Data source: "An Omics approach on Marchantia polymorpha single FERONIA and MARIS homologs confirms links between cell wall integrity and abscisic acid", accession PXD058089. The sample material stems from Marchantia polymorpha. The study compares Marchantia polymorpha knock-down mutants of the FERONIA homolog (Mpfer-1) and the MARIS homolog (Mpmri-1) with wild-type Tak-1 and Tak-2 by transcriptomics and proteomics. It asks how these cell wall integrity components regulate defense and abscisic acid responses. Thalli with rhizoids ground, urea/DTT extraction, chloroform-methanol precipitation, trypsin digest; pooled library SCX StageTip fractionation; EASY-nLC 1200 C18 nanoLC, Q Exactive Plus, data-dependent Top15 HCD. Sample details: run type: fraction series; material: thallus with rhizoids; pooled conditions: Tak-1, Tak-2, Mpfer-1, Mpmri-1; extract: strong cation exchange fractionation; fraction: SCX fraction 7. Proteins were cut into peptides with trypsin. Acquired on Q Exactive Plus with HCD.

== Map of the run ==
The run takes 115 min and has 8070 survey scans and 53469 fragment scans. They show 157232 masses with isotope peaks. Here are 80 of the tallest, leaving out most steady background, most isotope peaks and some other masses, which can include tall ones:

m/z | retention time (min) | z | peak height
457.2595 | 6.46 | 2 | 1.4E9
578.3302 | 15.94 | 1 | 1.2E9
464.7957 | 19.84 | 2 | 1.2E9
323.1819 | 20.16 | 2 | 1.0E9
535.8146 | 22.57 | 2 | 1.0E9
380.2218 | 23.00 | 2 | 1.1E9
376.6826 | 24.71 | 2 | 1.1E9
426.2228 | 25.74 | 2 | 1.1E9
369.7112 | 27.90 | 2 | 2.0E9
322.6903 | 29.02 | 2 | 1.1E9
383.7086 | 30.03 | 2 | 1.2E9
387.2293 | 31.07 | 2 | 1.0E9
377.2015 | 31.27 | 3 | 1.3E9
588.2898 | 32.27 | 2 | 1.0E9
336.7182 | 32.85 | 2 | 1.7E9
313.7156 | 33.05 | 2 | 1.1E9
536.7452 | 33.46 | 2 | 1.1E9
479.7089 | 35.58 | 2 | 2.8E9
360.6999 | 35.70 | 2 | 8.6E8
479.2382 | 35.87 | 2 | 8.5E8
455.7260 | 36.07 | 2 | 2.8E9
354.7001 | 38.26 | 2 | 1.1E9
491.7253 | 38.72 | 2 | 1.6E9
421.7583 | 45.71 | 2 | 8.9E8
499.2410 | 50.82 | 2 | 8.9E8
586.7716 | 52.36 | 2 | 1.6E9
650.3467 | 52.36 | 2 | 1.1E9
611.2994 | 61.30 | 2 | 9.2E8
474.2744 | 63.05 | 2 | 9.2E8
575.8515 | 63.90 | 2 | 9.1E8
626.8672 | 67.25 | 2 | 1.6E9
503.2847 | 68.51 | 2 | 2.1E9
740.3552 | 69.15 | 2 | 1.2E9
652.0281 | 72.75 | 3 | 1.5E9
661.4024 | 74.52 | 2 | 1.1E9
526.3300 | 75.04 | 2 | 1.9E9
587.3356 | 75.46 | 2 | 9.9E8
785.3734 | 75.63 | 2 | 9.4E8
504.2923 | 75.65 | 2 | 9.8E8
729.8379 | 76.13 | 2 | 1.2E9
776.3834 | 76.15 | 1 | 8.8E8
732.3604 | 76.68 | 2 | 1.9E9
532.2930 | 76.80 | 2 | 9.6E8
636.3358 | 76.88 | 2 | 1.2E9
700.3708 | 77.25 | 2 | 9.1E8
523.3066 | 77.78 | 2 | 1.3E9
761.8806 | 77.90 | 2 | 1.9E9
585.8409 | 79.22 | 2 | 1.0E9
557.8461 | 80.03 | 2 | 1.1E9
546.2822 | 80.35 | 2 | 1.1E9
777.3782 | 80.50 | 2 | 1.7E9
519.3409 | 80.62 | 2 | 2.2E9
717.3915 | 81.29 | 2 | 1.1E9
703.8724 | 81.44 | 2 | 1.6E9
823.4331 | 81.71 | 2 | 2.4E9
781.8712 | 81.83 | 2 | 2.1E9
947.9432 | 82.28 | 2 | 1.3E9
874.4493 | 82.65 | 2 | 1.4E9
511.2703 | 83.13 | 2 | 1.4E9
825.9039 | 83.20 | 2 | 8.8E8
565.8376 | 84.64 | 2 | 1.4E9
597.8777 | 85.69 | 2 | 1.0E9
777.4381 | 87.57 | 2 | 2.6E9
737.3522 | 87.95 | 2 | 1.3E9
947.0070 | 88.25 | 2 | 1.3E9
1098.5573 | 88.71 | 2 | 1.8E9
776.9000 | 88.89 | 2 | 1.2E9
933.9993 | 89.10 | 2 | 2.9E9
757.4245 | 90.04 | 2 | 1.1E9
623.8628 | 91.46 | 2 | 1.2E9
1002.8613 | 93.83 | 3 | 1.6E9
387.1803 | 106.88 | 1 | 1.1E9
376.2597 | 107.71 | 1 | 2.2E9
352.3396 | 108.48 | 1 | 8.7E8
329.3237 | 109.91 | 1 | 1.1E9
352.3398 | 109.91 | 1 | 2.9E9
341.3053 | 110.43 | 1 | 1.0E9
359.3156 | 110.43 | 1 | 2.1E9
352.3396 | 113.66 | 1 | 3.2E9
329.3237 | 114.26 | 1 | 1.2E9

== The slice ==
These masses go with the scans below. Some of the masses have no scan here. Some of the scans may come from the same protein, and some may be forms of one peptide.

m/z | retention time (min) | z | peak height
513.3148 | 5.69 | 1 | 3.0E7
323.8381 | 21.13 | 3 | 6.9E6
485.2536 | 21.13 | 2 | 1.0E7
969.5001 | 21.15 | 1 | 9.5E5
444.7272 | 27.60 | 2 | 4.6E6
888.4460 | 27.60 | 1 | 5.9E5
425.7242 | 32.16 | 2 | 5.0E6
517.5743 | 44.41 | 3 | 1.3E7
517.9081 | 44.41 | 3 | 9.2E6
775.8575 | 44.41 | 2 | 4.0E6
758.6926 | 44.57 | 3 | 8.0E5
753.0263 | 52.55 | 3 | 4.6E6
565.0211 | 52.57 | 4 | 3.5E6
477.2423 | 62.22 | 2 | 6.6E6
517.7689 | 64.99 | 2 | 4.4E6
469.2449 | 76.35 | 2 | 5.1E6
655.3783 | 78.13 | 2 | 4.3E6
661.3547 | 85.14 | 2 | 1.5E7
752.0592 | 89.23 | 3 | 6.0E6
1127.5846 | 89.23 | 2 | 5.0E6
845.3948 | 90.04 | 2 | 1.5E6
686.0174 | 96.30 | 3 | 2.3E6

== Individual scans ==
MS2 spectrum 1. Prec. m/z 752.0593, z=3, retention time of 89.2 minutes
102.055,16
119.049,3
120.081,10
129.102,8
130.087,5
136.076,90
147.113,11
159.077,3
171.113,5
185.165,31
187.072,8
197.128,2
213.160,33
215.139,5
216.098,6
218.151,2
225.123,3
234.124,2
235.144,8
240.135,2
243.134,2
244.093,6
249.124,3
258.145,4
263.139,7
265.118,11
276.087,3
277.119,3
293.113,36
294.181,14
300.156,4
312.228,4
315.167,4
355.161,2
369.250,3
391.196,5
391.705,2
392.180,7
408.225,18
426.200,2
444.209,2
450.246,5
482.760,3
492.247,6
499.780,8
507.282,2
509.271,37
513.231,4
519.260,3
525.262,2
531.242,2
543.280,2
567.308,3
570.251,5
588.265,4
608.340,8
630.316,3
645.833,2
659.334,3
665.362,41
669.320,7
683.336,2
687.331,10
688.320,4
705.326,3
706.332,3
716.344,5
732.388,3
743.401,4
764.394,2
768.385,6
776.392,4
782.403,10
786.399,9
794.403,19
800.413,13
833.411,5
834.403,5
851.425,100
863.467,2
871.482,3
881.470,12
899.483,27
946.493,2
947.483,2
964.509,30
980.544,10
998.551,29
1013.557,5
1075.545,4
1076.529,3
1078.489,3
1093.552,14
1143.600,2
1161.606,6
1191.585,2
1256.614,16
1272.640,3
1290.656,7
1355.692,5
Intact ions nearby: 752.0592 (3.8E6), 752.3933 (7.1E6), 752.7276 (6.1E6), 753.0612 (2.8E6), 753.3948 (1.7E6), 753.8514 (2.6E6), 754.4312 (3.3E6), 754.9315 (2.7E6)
Ranking:
1. LVVGSEGTGVVYELGEGVTNFK - near certain
From: Enoyl reductase (ER) domain-containing protein (AXG93_4321s1030, A0A176VPZ6)
Peak annotations: [(102.055, "imm(E)"), (120.081, "imm(F)"), (129.102, "y(1)-18"), (130.087, "y(1)-17"), (136.076, "imm(Y)"), (147.113, "y(1)"), (159.077, "GT internal"), (171.113, "LG internal"), (185.165, "a(2)"), (187.072, "EG internal"), (213.160, "b(2)"), (215.139, "EL-28 internal"), (216.098, "TN internal"), (225.123, "EL-18 internal"), (235.144, "VY-28 internal"), (240.135, "TGV-18 internal"), (243.134, "EL internal"), (244.093, "GEG internal"), (258.145, "TGV internal"), (263.139, "VY internal"), (265.118, "YE-28 internal"), (293.113, "YE internal"), (294.181, "y(2)"), (300.156, "ELG internal"), (312.228, "b(3)"), (315.167, "VTN internal"), (369.250, "b(4)"), (391.196, "y(3)-17"), (392.180, "VYE internal"), (408.225, "y(3)"), (482.760, "y(9)^2"), (492.247, "y(4)-17"), (509.271, "y(4)"), (567.308, "b(6)-18"), (608.340, "y(5)"), (665.362, "y(6)"), (776.392, "y(7)-18"), (782.403, "b(9)-18"), (794.403, "y(7)"), (800.413, "b(9)"), (833.411, "y(8)-18"), (834.403, "y(8)-17"), (851.425, "y(8)"), (871.482, "a(10)"), (881.470, "b(10)-18"), (899.483, "b(10)"), (946.493, "y(9)-18"), (947.483, "y(9)-17"), (964.509, "y(9)"), (980.544, "b(11)-18"), (998.551, "b(11)"), (1075.545, "y(10)-18"), (1076.529, "y(10)-17"), (1093.552, "y(10)"), (1143.600, "b(12)-18"), (1161.606, "b(12)"), (1256.614, "y(11)"), (1272.640, "b(13)-18"), (1290.656, "b(13)"), (1355.692, "y(12)")]

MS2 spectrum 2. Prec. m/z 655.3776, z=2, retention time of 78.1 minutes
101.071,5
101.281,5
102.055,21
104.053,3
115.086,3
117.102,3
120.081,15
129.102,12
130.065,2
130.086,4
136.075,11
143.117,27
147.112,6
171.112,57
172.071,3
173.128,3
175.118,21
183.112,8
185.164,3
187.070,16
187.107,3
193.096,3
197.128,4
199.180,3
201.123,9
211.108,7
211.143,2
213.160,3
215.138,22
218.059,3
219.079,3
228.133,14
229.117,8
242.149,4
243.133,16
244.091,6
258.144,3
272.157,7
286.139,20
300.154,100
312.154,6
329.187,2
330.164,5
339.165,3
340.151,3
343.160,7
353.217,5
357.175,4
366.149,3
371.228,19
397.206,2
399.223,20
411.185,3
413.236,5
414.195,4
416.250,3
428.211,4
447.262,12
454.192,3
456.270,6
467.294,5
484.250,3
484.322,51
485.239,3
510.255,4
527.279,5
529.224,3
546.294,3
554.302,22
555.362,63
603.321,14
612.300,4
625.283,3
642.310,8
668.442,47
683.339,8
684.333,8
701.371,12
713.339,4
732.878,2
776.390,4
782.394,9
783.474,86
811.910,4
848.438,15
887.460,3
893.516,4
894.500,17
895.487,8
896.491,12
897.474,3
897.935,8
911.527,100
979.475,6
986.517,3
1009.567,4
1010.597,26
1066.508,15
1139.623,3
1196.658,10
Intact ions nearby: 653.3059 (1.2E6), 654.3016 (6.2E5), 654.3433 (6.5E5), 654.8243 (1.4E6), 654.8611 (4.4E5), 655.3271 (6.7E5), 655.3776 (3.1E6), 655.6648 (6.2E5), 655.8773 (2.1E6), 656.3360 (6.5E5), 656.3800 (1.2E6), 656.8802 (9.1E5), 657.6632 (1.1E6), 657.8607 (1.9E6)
Ranking:
1. LGEVQDIAPLVR - near certain
From: Uncharacterized protein (AXG93_1275s1310, A0A176VLE3)
Peak annotations: [(101.071, "imm(Q)"), (102.055, "imm(E)"), (143.117, "a(2)"), (171.112, "b(2)"), (175.118, "y(1)"), (185.164, "LV-28 internal"), (187.070, "GE internal"), (201.123, "EV-28 internal"), (211.108, "EV-18 internal"), (211.143, "PL internal"), (213.160, "LV internal"), (228.133, "VQ internal"), (229.117, "EV internal"), (244.091, "QD internal"), (272.157, "a(3)"), (286.139, "GEV internal"), (300.154, "b(3)"), (339.165, "EVQ-18 internal"), (343.160, "VQD internal"), (357.175, "EVQ internal"), (371.228, "a(4)"), (397.206, "DIAP internal"), (399.223, "b(4)"), (414.195, "GEVQ internal"), (428.211, "QDIA internal"), (447.262, "y(8)-18^2"), (456.270, "y(8)^2"), (467.294, "y(4)-17"), (484.322, "y(4)"), (510.255, "b(5)-17"), (527.279, "b(5)"), (555.362, "y(5)"), (625.283, "b(6)-17"), (642.310, "b(6)"), (668.442, "y(6)"), (783.474, "y(7)"), (893.516, "y(8)-18"), (894.500, "y(8)-17"), (911.527, "y(8)"), (1010.597, "y(9)"), (1196.658, "y(11)")]

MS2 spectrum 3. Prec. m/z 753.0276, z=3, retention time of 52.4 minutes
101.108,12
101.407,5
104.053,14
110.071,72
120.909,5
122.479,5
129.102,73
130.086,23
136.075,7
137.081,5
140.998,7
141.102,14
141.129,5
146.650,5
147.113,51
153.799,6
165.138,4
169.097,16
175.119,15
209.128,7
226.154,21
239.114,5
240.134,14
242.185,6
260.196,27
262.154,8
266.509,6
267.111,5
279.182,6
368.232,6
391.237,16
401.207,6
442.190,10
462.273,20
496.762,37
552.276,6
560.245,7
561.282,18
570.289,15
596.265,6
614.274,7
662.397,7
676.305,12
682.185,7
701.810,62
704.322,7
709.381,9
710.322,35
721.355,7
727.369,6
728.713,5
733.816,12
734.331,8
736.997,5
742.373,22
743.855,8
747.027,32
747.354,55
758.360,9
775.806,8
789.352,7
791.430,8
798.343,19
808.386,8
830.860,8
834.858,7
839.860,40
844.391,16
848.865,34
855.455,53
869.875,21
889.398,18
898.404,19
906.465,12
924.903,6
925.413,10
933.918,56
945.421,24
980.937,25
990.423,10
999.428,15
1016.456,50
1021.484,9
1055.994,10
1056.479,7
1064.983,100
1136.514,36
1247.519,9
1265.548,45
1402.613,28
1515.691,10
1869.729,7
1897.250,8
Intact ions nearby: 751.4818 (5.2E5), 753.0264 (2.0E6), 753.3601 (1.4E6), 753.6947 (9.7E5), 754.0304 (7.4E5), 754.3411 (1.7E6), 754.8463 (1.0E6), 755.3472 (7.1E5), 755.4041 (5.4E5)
Ranking:
1. KPAASDTAIHEDDDETVAMIK - near certain
From: Scaffold protein Nfu/NifU N-terminal domain-containing protein (AXG93_1757s1120, A0A176WNW8)
Peak annotations: [(101.108, "a(1)"), (104.053, "imm(M)"), (110.071, "imm(H)"), (129.102, "y(1)-18"), (130.086, "y(1)-17"), (141.102, "PA-28 internal"), (147.113, "y(1)"), (169.097, "PA internal"), (209.128, "b(2)-17"), (226.154, "b(2)"), (240.134, "PAA internal"), (242.185, "y(2)-18"), (260.196, "y(2)"), (279.182, "b(3)-18"), (368.232, "b(4)"), (391.237, "y(3)"), (442.190, "PAASD internal"), (462.273, "y(4)"), (496.762, "b(10)^2"), (552.276, "b(6)-18"), (560.245, "y(10)-17^2"), (561.282, "b(11)^2"), (570.289, "b(6)"), (662.397, "y(6)"), (676.305, "b(13)^2"), (701.810, "y(12)^2"), (710.322, "y(20)^3"), (733.816, "b(14)^2"), (742.373, "b(8)"), (747.027, "prec-18^3"), (747.354, "prec-17^3"), (758.360, "y(13)^2"), (791.430, "y(7)"), (798.343, "b(15)^2"), (839.860, "b(16)-18^2"), (844.391, "y(15)^2"), (848.865, "b(16)^2"), (855.455, "b(9)"), (889.398, "b(17)-18^2"), (898.404, "b(17)^2"), (906.465, "y(8)"), (924.903, "b(18)-18^2"), (925.413, "b(18)-17^2"), (933.918, "b(18)^2"), (945.421, "y(17)^2"), (980.937, "y(18)^2"), (990.423, "b(19)-18^2"), (999.428, "b(19)^2"), (1016.456, "y(19)^2"), (1021.484, "y(9)"), (1055.994, "b(20)^2"), (1056.479, "y(20)-17^2"), (1064.983, "y(20)^2"), (1136.514, "y(10)"), (1265.548, "y(11)"), (1402.613, "y(12)"), (1515.691, "y(13)")]

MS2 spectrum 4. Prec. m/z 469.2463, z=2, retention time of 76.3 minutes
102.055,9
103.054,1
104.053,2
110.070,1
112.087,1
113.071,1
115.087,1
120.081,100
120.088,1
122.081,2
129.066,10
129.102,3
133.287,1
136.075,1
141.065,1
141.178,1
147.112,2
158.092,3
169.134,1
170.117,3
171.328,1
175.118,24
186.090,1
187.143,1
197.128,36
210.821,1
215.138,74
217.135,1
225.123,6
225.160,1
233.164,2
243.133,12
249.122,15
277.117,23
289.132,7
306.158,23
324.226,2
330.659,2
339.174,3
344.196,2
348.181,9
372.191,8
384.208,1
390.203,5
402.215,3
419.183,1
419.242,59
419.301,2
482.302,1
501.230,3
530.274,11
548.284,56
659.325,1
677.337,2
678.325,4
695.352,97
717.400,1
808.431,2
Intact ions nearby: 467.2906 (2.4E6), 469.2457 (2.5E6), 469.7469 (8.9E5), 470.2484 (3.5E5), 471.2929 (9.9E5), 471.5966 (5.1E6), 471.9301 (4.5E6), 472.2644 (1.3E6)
Ranking:
1. EIFELMR - near certain
From: Enoyl reductase (ER) domain-containing protein (AXG93_4321s1030, A0A176VPZ6)
Peak annotations: [(102.055, "a(1)"), (104.053, "imm(M)"), (112.087, "imm(R-17)"), (120.081, "imm(F)"), (158.092, "y(1)-17"), (175.118, "y(1)"), (215.138, "a(2)"), (225.123, "b(2)-18"), (243.133, "b(2)"), (249.122, "FE-28 internal"), (277.117, "FE internal"), (289.132, "y(2)-17"), (306.158, "y(2)"), (339.174, "y(5)-18^2"), (348.181, "y(5)^2"), (372.191, "b(3)-18"), (390.203, "b(3)"), (402.215, "y(3)-17"), (419.242, "y(3)"), (501.230, "b(4)-18"), (530.274, "y(4)-18"), (548.284, "y(4)"), (677.337, "y(5)-18"), (678.325, "y(5)-17"), (695.352, "y(5)"), (808.431, "y(6)")]

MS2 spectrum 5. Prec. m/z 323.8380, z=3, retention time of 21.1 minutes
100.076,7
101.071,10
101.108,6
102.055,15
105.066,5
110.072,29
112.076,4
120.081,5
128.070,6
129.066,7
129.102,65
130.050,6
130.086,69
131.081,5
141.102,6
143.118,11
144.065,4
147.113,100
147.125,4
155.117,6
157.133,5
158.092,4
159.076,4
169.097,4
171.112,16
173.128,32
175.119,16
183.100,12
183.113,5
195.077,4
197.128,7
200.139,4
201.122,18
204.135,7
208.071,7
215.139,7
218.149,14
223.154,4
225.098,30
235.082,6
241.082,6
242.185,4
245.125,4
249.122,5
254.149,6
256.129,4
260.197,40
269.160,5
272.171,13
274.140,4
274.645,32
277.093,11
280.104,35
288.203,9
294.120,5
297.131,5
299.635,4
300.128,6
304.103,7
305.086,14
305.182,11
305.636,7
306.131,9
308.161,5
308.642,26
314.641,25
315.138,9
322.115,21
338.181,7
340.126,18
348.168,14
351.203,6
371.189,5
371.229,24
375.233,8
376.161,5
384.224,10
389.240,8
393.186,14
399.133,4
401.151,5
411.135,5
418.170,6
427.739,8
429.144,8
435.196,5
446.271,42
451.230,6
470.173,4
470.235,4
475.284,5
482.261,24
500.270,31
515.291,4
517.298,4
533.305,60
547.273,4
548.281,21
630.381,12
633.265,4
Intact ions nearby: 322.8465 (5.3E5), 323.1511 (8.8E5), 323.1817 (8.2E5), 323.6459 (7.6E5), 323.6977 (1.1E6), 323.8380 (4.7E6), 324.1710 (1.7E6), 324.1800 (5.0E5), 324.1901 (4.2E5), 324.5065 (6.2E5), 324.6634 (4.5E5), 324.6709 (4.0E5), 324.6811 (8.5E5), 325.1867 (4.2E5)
Ranking:
1. DSHIQELK - near certain
From: Enoyl reductase (ER) domain-containing protein (AXG93_4321s1030, A0A176VPZ6)
Peak annotations: [(101.071, "imm(Q)"), (101.108, "imm(K)"), (102.055, "imm(E)"), (110.072, "imm(H)"), (129.102, "y(1)-18"), (130.086, "y(1)-17"), (147.113, "y(1)"), (242.185, "y(2)-18"), (260.197, "y(2)"), (322.115, "b(3)-18"), (338.181, "SHI internal"), (340.126, "b(3)"), (371.229, "y(3)-18"), (384.224, "y(6)^2"), (389.240, "y(3)"), (427.739, "y(7)^2"), (435.196, "b(4)-18"), (500.270, "y(4)-17"), (517.298, "y(4)"), (630.381, "y(5)")]

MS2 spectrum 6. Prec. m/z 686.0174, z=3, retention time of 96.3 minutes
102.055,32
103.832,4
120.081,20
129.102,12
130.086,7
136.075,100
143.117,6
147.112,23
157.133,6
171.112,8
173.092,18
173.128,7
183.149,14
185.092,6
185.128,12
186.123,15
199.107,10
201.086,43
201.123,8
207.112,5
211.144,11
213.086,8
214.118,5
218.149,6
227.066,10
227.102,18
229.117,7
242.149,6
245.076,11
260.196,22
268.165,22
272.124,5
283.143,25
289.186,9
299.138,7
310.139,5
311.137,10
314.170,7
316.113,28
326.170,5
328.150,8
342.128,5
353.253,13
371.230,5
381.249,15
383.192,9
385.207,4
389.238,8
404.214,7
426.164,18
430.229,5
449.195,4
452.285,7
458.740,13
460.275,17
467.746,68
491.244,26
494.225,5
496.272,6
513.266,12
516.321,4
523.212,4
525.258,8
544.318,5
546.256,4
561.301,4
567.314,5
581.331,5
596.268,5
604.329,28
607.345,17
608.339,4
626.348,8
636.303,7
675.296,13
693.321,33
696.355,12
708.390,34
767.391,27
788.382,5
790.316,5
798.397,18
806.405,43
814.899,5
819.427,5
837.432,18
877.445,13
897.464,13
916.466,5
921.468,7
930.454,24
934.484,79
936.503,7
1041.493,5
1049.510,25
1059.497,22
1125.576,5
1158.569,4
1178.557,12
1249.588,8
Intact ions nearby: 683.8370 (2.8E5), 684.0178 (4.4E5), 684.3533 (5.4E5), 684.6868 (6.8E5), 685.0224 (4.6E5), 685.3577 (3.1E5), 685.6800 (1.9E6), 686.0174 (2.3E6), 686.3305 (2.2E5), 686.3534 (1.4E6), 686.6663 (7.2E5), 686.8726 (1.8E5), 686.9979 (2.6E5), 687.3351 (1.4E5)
Ranking:
1. IAEAQLGDVVEYYLSDAAK selected as M+1 - near certain
From: J domain-containing protein (Mp_3g07620, A0AAF6AYF3)
Peak annotations: [(102.055, "imm(E)"), (129.102, "y(1)-18"), (130.086, "y(1)-17"), (136.075, "imm(Y)"), (147.112, "y(1)"), (157.133, "a(2)"), (185.128, "b(2)"), (201.123, "y(2)-17"), (218.149, "y(2)"), (272.124, "AEA internal"), (289.186, "y(3)"), (314.170, "b(3)"), (385.207, "b(4)"), (404.214, "y(4)"), (491.244, "y(5)"), (513.266, "b(5)"), (604.329, "y(6)"), (608.339, "b(6)-18"), (626.348, "b(6)"), (767.391, "y(7)"), (798.397, "b(8)"), (897.464, "b(9)"), (930.454, "y(8)"), (1041.493, "y(9)-18"), (1059.497, "y(9)"), (1125.576, "b(11)"), (1158.569, "y(10)")]

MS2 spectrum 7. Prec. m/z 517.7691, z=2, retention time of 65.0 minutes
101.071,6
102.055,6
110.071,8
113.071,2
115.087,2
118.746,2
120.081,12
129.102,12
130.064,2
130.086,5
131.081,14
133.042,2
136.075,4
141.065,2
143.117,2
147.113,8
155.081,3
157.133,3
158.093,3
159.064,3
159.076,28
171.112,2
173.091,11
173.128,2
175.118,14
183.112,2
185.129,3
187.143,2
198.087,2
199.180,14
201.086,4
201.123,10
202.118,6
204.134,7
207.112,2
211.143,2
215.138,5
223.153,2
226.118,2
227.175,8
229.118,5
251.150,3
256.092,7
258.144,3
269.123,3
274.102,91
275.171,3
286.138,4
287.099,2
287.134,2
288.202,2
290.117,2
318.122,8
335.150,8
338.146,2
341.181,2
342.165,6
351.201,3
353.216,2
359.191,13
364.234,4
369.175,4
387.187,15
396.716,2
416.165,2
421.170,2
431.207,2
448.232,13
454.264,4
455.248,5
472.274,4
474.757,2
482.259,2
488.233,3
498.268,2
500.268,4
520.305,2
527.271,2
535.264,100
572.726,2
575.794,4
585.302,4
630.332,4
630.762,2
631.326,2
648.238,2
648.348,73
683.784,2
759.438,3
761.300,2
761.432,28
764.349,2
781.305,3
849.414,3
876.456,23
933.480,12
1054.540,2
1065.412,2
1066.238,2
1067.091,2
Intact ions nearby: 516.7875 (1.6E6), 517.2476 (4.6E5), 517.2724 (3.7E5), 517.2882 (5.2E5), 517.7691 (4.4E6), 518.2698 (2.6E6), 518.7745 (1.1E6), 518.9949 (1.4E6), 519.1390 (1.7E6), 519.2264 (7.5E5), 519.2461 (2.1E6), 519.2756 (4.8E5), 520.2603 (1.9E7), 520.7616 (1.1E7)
Ranking:
1. TGDLLSLC(cam)R - near certain
From: Uncharacterized protein (AXG93_1275s1310, A0A176VLE3)
Peak annotations: [(131.081, "a(2)"), (133.042, "imm(C(cam))"), (141.065, "b(2)-18"), (158.093, "y(1)-17"), (159.076, "b(2)"), (173.128, "LS-28 internal"), (175.118, "y(1)"), (183.112, "LS-18 internal"), (199.180, "LL-28 internal"), (201.123, "LS internal"), (227.175, "LL internal"), (229.118, "DL internal"), (256.092, "b(3)-18"), (274.102, "b(3)"), (286.138, "GDL internal"), (318.122, "y(2)-17"), (335.150, "y(2)"), (359.191, "a(4)"), (369.175, "b(4)-18"), (387.187, "b(4)"), (431.207, "y(3)-17"), (448.232, "y(3)"), (472.274, "a(5)"), (482.259, "b(5)-18"), (500.268, "b(5)"), (535.264, "y(4)"), (630.332, "y(5)-18"), (631.326, "y(5)-17"), (648.348, "y(5)"), (761.432, "y(6)"), (876.456, "y(7)"), (933.480, "y(8)")]

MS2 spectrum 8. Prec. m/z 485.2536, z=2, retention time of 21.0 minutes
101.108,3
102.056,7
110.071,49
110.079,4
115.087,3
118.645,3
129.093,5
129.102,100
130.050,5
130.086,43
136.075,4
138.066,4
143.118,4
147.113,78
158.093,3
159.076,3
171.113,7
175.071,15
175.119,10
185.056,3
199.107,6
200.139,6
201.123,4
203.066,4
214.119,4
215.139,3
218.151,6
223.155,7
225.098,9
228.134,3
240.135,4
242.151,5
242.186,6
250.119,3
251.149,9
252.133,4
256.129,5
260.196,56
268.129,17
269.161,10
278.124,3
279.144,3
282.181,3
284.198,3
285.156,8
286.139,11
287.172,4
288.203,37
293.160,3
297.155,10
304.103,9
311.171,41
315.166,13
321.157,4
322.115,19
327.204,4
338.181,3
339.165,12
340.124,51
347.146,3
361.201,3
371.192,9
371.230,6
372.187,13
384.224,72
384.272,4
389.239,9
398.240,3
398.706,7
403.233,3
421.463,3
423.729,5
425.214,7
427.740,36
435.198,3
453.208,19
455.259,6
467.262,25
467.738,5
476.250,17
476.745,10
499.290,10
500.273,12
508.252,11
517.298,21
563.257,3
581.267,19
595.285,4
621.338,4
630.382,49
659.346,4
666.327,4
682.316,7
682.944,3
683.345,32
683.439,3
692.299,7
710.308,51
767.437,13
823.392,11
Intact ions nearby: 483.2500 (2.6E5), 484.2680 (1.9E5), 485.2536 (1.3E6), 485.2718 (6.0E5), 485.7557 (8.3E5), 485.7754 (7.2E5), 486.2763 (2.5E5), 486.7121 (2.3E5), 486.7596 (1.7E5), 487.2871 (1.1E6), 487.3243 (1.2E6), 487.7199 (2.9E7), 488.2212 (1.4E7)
The same neutral mass as scan 5, in a different charge state and at about the same time. The peaks in common include that scan's b(3), y(1), y(2), y(3), y(4), y(5), y(6)^2 and y(7)^2.
Ranking:
1. DSHIQELK - near certain
From: Enoyl reductase (ER) domain-containing protein (AXG93_4321s1030, A0A176VPZ6)
Peak annotations: [(101.108, "imm(K)"), (102.056, "imm(E)"), (110.071, "imm(H)"), (129.102, "y(1)-18"), (130.086, "y(1)-17"), (147.113, "y(1)"), (175.071, "a(2)"), (185.056, "b(2)-18"), (203.066, "b(2)"), (223.155, "HI-28 internal"), (225.098, "SH internal"), (242.151, "IQ internal"), (242.186, "y(2)-18"), (251.149, "HI internal"), (260.196, "y(2)"), (322.115, "b(3)-18"), (338.181, "SHI internal"), (340.124, "b(3)"), (347.146, "b(6)-17^2"), (371.192, "IQE internal"), (371.230, "y(3)-18"), (384.224, "y(6)^2"), (389.239, "y(3)"), (425.214, "a(4)"), (427.740, "y(7)^2"), (435.198, "b(4)-18"), (453.208, "b(4)"), (476.250, "prec-18^2"), (499.290, "y(4)-18"), (500.273, "y(4)-17"), (508.252, "HIQE internal"), (517.298, "y(4)"), (563.257, "b(5)-18"), (581.267, "b(5)"), (630.382, "y(5)"), (682.316, "a(6)"), (692.299, "b(6)-18"), (710.308, "b(6)"), (767.437, "y(6)"), (823.392, "b(7)")]

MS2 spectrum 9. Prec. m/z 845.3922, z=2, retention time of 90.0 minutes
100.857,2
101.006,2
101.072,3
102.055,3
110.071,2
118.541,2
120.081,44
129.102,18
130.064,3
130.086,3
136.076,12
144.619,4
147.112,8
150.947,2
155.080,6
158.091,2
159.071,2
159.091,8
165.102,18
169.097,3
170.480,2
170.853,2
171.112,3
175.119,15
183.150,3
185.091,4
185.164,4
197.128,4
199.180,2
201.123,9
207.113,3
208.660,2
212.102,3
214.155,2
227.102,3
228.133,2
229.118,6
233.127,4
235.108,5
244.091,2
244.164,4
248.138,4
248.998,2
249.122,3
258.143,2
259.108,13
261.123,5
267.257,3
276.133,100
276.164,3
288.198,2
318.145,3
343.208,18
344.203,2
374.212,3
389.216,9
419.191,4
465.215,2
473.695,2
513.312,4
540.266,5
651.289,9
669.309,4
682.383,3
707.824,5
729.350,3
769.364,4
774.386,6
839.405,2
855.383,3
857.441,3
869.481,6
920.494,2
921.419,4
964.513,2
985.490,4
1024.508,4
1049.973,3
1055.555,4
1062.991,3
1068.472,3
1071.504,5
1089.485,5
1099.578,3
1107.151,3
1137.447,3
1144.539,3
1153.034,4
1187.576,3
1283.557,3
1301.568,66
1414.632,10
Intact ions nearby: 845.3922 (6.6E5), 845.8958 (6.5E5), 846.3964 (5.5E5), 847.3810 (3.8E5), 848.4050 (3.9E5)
Ranking:
1. FQIPDSFWEYTEK - near certain
From: a variant or close relative of Uncharacterized protein (AXG93_1275s1310, A0A176VLE3)
Peak annotations: [(101.072, "imm(Q)"), (102.055, "imm(E)"), (120.081, "imm(F)"), (129.102, "y(1)-18"), (130.086, "y(1)-17"), (136.076, "imm(Y)"), (147.112, "y(1)"), (159.091, "imm(W)"), (207.113, "SF-28 internal"), (235.108, "SF internal"), (248.138, "a(2)"), (258.143, "y(2)-18"), (259.108, "b(2)-17"), (276.133, "b(2)"), (389.216, "b(3)"), (419.191, "y(6)-18^2"), (540.266, "y(4)"), (651.289, "y(10)^2"), (669.309, "y(5)"), (707.824, "y(11)^2"), (855.383, "y(6)"), (1089.485, "y(8)"), (1283.557, "y(10)-18"), (1301.568, "y(10)"), (1414.632, "b(11)")]

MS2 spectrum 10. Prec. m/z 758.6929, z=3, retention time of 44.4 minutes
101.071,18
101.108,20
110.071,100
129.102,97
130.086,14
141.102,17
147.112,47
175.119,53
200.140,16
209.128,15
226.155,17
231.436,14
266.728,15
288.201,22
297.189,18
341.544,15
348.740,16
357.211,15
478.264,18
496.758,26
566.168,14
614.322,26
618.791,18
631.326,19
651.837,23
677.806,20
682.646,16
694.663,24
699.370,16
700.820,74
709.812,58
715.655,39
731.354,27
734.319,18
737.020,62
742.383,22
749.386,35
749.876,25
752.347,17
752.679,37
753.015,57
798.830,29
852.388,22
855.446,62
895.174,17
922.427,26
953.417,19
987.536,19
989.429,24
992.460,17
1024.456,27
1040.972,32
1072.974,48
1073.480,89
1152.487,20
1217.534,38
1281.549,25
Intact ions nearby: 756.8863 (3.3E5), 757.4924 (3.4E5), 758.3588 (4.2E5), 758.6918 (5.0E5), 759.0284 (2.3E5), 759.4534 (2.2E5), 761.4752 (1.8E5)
Ranking:
1. KPAASDTAIHEDDDETVAM(ox)IK selected as M+1 - near certain
From: Scaffold protein Nfu/NifU N-terminal domain-containing protein (AXG93_1757s1120, A0A176WNW8)
Peak annotations: [(101.108, "a(1)"), (110.071, "imm(H)"), (129.102, "y(1)-18"), (130.086, "y(1)-17"), (147.112, "y(1)"), (209.128, "b(2)-17"), (226.155, "b(2)"), (297.189, "b(3)"), (478.264, "y(4)"), (496.758, "b(10)^2"), (618.791, "b(12)^2"), (677.806, "y(12)-64^2"), (709.812, "y(12)^2"), (715.655, "y(20)^3"), (737.020, "prec-64^3"), (742.383, "b(8)"), (752.347, "prec-18^3"), (752.679, "prec-17^3"), (753.015, "prec-17^3 M+1"), (852.388, "y(15)^2"), (855.446, "b(9)"), (953.417, "y(17)^2"), (992.460, "y(19)-64^2"), (1024.456, "y(19)^2"), (1072.974, "y(20)^2"), (1073.480, "y(20)^2 M+1"), (1152.487, "y(10)"), (1281.549, "y(11)")]

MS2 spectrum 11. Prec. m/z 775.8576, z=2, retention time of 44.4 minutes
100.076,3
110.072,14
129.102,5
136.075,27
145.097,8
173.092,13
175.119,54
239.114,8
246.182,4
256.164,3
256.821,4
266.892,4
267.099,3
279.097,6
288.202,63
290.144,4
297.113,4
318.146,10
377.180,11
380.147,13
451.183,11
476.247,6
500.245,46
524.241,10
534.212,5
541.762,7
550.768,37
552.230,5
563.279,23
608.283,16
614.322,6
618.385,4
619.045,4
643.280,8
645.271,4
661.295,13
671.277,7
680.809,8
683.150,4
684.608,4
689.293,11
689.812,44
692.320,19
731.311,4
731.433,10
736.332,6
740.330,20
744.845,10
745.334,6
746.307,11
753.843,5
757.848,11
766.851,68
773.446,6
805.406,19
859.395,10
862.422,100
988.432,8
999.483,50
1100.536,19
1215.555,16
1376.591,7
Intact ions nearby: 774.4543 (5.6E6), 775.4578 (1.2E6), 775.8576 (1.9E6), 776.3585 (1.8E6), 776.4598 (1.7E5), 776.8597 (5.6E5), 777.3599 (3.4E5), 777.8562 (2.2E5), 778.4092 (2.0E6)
Ranking:
1. ATYDTHGLESVSDR - near certain
From: J domain-containing protein (Mp_3g07620, A0AAF6AYF3)
Peak annotations: [(110.072, "imm(H)"), (136.075, "imm(Y)"), (145.097, "a(2)"), (173.092, "b(2)"), (175.119, "y(1)"), (239.114, "TH internal"), (279.097, "YD internal"), (290.144, "y(2)"), (318.146, "b(3)-18"), (377.180, "y(3)"), (380.147, "TYD internal"), (451.183, "b(4)"), (476.247, "y(4)"), (500.245, "y(9)^2"), (534.212, "b(5)-18"), (541.762, "y(10)-18^2"), (550.768, "y(10)^2"), (552.230, "b(5)"), (563.279, "y(5)"), (608.283, "y(11)^2"), (661.295, "a(6)"), (671.277, "b(6)-18"), (680.809, "y(12)-18^2"), (689.293, "b(6)"), (689.812, "y(12)^2"), (692.320, "y(6)"), (740.330, "y(13)^2"), (746.307, "b(7)"), (766.851, "prec-18^2"), (805.406, "y(7)"), (859.395, "b(8)"), (862.422, "y(8)"), (988.432, "b(9)"), (999.483, "y(9)"), (1100.536, "y(10)"), (1215.555, "y(11)"), (1376.591, "b(13)")]

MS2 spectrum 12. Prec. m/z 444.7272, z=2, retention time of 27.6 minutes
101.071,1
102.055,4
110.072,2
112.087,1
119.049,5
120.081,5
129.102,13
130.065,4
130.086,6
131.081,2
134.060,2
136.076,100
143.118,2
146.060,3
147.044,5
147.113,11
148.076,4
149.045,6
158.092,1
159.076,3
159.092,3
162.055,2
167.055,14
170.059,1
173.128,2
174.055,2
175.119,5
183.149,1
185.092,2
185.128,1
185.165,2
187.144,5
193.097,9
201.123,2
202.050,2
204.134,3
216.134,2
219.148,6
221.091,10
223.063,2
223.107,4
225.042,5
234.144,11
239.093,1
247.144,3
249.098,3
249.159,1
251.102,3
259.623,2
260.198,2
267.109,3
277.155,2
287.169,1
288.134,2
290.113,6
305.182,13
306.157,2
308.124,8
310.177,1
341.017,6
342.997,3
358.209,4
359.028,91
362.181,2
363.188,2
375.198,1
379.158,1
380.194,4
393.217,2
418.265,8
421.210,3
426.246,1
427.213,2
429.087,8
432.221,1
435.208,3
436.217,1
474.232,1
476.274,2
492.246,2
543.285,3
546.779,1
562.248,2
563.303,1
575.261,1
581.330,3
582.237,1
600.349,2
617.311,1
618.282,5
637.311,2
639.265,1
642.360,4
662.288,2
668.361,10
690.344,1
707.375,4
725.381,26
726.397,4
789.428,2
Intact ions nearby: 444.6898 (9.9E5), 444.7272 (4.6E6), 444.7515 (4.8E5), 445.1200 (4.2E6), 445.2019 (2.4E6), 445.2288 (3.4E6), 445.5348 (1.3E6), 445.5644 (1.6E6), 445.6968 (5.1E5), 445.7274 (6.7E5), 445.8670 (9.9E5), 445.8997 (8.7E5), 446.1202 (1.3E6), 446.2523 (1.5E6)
Ranking:
1. YGSYIASK - near certain
From: Uncharacterized protein (AXG93_1275s1310, A0A176VLE3)
Peak annotations: [(129.102, "y(1)-18"), (130.086, "y(1)-17"), (131.081, "AS-28 internal"), (136.076, "imm(Y)"), (147.113, "y(1)"), (159.076, "AS internal"), (185.128, "IA internal"), (193.097, "a(2)"), (201.123, "y(4)-17^2"), (216.134, "y(2)-18"), (221.091, "b(2)"), (223.107, "SY-28 internal"), (234.144, "y(2)"), (249.159, "YI-28 internal"), (251.102, "SY internal"), (277.155, "YI internal"), (287.169, "y(3)-18"), (290.113, "b(3)-18"), (305.182, "y(3)"), (308.124, "b(3)"), (418.265, "y(4)"), (421.210, "GSYI internal"), (436.217, "prec-17^2"), (581.330, "y(5)"), (668.361, "y(6)"), (707.375, "y(7)-18"), (725.381, "y(7)")]

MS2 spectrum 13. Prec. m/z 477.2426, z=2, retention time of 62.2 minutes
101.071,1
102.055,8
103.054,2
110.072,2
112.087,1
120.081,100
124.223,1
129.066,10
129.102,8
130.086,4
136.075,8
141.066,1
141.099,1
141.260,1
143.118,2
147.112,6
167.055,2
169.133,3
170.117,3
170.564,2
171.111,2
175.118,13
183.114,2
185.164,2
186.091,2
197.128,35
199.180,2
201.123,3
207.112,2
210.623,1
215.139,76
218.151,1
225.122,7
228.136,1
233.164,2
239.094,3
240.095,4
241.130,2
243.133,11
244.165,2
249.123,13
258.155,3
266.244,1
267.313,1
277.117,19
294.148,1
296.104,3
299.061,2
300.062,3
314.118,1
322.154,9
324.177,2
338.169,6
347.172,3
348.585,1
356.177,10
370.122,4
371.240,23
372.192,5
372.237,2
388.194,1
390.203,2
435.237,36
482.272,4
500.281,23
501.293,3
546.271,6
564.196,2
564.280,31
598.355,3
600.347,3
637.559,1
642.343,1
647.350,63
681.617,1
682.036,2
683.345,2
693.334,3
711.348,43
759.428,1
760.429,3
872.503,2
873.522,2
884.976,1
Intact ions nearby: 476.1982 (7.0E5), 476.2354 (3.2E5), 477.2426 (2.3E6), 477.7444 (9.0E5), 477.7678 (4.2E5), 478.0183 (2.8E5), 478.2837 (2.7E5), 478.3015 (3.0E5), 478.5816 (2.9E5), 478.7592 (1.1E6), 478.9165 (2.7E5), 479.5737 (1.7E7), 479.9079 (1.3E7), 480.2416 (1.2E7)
Compared with scan 4, this peptide measures about 15.99 Da heavier. The peaks in common include that scan's b(2), b(3) and y(1). Moved by the same mass, divided by the ion's charge: scan 4's y(2) to 322.154, y(3) to 435.237, y(4) to 564.280, y(5) to 711.348, y(5)^2 to 356.177.
Ranking:
1. EIFELM(ox)R - near certain
From: Enoyl reductase (ER) domain-containing protein (AXG93_4321s1030, A0A176VPZ6)
Peak annotations: [(102.055, "a(1)"), (112.087, "imm(R-17)"), (120.081, "imm(F)"), (175.118, "y(1)"), (215.139, "a(2)"), (225.122, "b(2)-18"), (243.133, "b(2)"), (249.123, "FE-28 internal"), (258.155, "y(2)-64"), (277.117, "FE internal"), (322.154, "y(2)"), (324.177, "y(5)-64^2"), (347.172, "y(5)-18^2"), (356.177, "y(5)^2"), (371.240, "y(3)-64"), (372.192, "b(3)-18"), (390.203, "b(3)"), (435.237, "y(3)"), (500.281, "y(4)-64"), (546.271, "y(4)-18"), (564.280, "y(4)"), (647.350, "y(5)-64"), (693.334, "y(5)-18"), (711.348, "y(5)"), (760.429, "y(6)-64")]

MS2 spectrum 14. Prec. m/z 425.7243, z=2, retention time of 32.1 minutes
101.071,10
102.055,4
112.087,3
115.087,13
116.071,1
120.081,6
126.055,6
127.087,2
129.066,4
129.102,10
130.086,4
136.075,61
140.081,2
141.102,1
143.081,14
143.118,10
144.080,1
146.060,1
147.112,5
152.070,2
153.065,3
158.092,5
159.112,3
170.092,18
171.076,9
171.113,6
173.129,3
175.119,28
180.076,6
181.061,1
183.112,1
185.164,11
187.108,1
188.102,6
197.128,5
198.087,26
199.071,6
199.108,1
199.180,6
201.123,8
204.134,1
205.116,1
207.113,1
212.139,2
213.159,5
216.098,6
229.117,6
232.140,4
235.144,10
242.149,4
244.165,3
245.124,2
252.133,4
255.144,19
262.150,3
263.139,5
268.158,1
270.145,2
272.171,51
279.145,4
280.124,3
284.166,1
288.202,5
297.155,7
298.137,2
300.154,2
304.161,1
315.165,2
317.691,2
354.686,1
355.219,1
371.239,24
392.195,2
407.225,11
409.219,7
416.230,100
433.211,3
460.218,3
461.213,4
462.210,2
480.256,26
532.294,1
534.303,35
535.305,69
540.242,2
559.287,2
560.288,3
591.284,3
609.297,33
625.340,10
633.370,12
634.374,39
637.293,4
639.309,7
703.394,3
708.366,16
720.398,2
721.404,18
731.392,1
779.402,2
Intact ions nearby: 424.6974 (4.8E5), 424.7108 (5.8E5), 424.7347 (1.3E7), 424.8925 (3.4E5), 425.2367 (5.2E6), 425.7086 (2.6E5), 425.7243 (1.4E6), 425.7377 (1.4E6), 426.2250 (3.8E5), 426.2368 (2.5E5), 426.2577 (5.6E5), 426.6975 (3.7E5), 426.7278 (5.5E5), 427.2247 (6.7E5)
Ranking:
1. AAVEAFSR - near certain
From: Uncharacterized protein (AXG93_1275s1310, A0A176VLE3)
Peak annotations: [(102.055, "imm(E)"), (112.087, "imm(R-17)"), (115.087, "a(2)"), (120.081, "imm(F)"), (143.081, "b(2)"), (158.092, "y(1)-17"), (175.119, "y(1)"), (242.149, "b(3)"), (245.124, "y(2)-17"), (262.150, "y(2)"), (354.686, "y(6)^2"), (392.195, "y(3)-17"), (409.219, "y(3)"), (480.256, "y(4)"), (591.284, "y(5)-18"), (609.297, "y(5)"), (708.366, "y(6)"), (779.402, "y(7)")]

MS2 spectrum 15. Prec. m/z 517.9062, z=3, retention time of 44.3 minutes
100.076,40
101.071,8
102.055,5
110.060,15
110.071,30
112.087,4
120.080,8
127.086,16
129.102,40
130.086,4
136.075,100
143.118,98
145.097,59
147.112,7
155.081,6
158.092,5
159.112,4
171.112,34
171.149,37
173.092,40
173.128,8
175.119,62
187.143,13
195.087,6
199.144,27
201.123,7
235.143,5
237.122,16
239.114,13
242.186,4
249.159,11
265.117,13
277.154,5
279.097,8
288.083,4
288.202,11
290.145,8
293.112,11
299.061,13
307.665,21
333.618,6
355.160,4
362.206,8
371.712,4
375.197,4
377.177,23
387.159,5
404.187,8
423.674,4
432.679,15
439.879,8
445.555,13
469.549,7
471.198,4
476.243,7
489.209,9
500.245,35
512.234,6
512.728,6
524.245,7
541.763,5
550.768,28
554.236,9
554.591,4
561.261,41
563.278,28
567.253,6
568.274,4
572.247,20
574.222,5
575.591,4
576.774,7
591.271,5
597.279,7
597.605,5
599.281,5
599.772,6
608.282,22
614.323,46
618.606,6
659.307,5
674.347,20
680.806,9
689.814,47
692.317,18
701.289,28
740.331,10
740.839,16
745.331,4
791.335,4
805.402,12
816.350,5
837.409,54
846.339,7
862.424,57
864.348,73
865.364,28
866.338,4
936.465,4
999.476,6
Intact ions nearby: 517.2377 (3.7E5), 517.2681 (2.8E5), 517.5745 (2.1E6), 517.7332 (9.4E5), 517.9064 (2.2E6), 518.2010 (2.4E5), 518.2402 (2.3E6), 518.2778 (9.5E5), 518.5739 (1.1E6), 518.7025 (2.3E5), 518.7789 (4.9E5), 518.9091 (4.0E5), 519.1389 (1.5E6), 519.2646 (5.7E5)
Ranking:
1. ATYDTHGLESVSDR selected as M+1 - near certain
From: J domain-containing protein (Mp_3g07620, A0AAF6AYF3)
Peak annotations: [(102.055, "imm(E)"), (110.071, "imm(H)"), (112.087, "imm(R-17)"), (136.075, "imm(Y)"), (145.097, "a(2)"), (155.081, "b(2)-18"), (158.092, "y(1)-17"), (173.092, "b(2)"), (175.119, "y(1)"), (290.145, "y(2)"), (377.177, "y(3)"), (476.243, "y(4)"), (500.245, "y(9)^2"), (541.763, "y(10)-18^2"), (550.768, "y(10)^2"), (563.278, "y(5)"), (599.281, "y(11)-18^2"), (599.772, "y(11)-17^2"), (608.282, "y(11)^2"), (680.806, "y(12)-18^2"), (689.814, "y(12)^2"), (692.317, "y(6)"), (740.331, "y(13)^2"), (740.839, "y(13)^2 M+1"), (805.402, "y(7)"), (862.424, "y(8)"), (999.476, "y(9)")]

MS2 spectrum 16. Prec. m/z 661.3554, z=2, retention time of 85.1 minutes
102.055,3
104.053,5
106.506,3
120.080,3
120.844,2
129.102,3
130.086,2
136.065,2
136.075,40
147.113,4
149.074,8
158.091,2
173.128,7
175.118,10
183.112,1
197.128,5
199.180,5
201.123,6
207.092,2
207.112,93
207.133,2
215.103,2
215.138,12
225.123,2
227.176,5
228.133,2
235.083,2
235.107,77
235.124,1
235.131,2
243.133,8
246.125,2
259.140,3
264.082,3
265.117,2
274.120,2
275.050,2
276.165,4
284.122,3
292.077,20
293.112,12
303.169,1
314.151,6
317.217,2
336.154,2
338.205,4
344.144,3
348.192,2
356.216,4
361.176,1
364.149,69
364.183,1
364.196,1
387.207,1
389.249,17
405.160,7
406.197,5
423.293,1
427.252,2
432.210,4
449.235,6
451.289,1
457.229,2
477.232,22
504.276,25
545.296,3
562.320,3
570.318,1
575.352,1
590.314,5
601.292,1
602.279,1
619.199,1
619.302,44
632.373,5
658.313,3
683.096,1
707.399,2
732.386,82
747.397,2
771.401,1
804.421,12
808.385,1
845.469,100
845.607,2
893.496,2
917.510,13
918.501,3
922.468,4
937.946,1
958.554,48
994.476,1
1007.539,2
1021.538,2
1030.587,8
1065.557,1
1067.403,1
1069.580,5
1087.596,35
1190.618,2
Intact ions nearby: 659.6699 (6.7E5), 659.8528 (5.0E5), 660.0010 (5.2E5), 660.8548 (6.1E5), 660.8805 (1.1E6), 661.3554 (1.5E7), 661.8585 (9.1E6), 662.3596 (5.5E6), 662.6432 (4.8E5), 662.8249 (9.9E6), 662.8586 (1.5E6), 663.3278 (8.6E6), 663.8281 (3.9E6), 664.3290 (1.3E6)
Ranking:
1. AYEILIDDLTR - near certain
From: J domain-containing protein (Mp_3g07620, A0AAF6AYF3)
Peak annotations: [(102.055, "imm(E)"), (136.075, "imm(Y)"), (158.091, "y(1)-17"), (175.118, "y(1)"), (197.128, "LT-18 internal"), (199.180, "IL-28 internal"), (207.112, "a(2)"), (215.138, "LT internal"), (225.123, "EI-18 internal"), (227.176, "IL internal"), (235.107, "b(2)"), (243.133, "EI internal"), (259.140, "y(2)-17"), (265.117, "YE-28 internal"), (276.165, "y(2)"), (293.112, "YE internal"), (336.154, "a(3)"), (338.205, "EIL-18 internal"), (344.144, "IDD internal"), (356.216, "EIL internal"), (364.149, "b(3)"), (389.249, "y(3)"), (406.197, "YEI internal"), (449.235, "a(4)"), (457.229, "LIDD internal"), (477.232, "b(4)"), (504.276, "y(4)"), (562.320, "a(5)"), (590.314, "b(5)"), (601.292, "y(5)-18"), (602.279, "y(5)-17"), (619.302, "y(5)"), (732.386, "y(6)"), (845.469, "y(7)"), (958.554, "y(8)"), (1069.580, "y(9)-18"), (1087.596, "y(9)")]
Probable second peptide in the scan: MC(cam)ILGDGPFAIK/2 at m/z 661.34, with y(1) 147.113, b(2) 292.077, b(3) 405.160, y(5) 575.352, y(6) 632.373, y(7) 747.397, y(8) 804.421, y(9) 917.510, y(10) 1030.587, y(11) 1190.618

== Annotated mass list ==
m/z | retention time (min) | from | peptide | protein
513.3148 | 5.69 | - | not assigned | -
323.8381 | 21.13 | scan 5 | DSHIQELK | Enoyl reductase (ER) domain-containing protein (A0A176VPZ6)
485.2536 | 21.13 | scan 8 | DSHIQELK | Enoyl reductase (ER) domain-containing protein (A0A176VPZ6)
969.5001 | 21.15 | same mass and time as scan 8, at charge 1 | DSHIQELK | Enoyl reductase (ER) domain-containing protein (A0A176VPZ6)
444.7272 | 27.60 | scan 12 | YGSYIASK | Uncharacterized protein (A0A176VLE3)
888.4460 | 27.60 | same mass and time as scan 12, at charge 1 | YGSYIASK | Uncharacterized protein (A0A176VLE3)
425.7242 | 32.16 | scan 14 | AAVEAFSR | Uncharacterized protein (A0A176VLE3)
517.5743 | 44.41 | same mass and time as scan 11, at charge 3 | ATYDTHGLESVSDR | J domain-containing protein (A0AAF6AYF3)
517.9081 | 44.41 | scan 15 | ATYDTHGLESVSDR selected as M+1 | J domain-containing protein (A0AAF6AYF3)
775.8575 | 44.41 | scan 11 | ATYDTHGLESVSDR | J domain-containing protein (A0AAF6AYF3)
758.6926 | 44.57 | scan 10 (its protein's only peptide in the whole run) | KPAASDTAIHEDDDETVAM(ox)IK selected as M+1 | Scaffold protein Nfu/NifU N-terminal domain-containing protein (A0A176WNW8) (rests on one peptide)
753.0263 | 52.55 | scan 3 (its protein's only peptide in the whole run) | KPAASDTAIHEDDDETVAMIK | Scaffold protein Nfu/NifU N-terminal domain-containing protein (A0A176WNW8) (rests on one peptide)
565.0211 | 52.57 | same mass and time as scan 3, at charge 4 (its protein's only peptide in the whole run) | KPAASDTAIHEDDDETVAMIK | Scaffold protein Nfu/NifU N-terminal domain-containing protein (A0A176WNW8) (rests on one peptide)
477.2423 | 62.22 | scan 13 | EIFELM(ox)R | Enoyl reductase (ER) domain-containing protein (A0A176VPZ6)
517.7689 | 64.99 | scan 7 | TGDLLSLC(cam)R | Uncharacterized protein (A0A176VLE3)
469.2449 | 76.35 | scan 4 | EIFELMR | Enoyl reductase (ER) domain-containing protein (A0A176VPZ6)
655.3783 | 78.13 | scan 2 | LGEVQDIAPLVR | Uncharacterized protein (A0A176VLE3)
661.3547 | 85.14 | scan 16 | AYEILIDDLTR | J domain-containing protein (A0AAF6AYF3)
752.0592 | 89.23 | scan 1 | LVVGSEGTGVVYELGEGVTNFK | Enoyl reductase (ER) domain-containing protein (A0A176VPZ6)
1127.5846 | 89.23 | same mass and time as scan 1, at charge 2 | LVVGSEGTGVVYELGEGVTNFK | Enoyl reductase (ER) domain-containing protein (A0A176VPZ6)
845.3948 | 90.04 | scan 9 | FQIPDSFWEYTEK | a variant or close relative of Uncharacterized protein (A0A176VLE3)
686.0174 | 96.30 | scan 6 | IAEAQLGDVVEYYLSDAAK selected as M+1 | J domain-containing protein (A0AAF6AYF3)

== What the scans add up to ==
- Scans 1, 4, 5, 8 and 13: 3 peptides of Enoyl reductase (ER) domain-containing protein (AXG93_4321s1030, A0A176VPZ6). These scans cover residues 176-197, 297-304 and 402-408 of its 448 residues.
- Scans 2, 7, 9, 12 and 14: 5 peptides of Uncharacterized protein (AXG93_1275s1310, A0A176VLE3) or of its close relatives.
- Scans 6, 11, 15 and 16: 3 peptides of J domain-containing protein (Mp_3g07620, A0AAF6AYF3). These scans cover residues 74-98 and 152-170 of its 270 residues.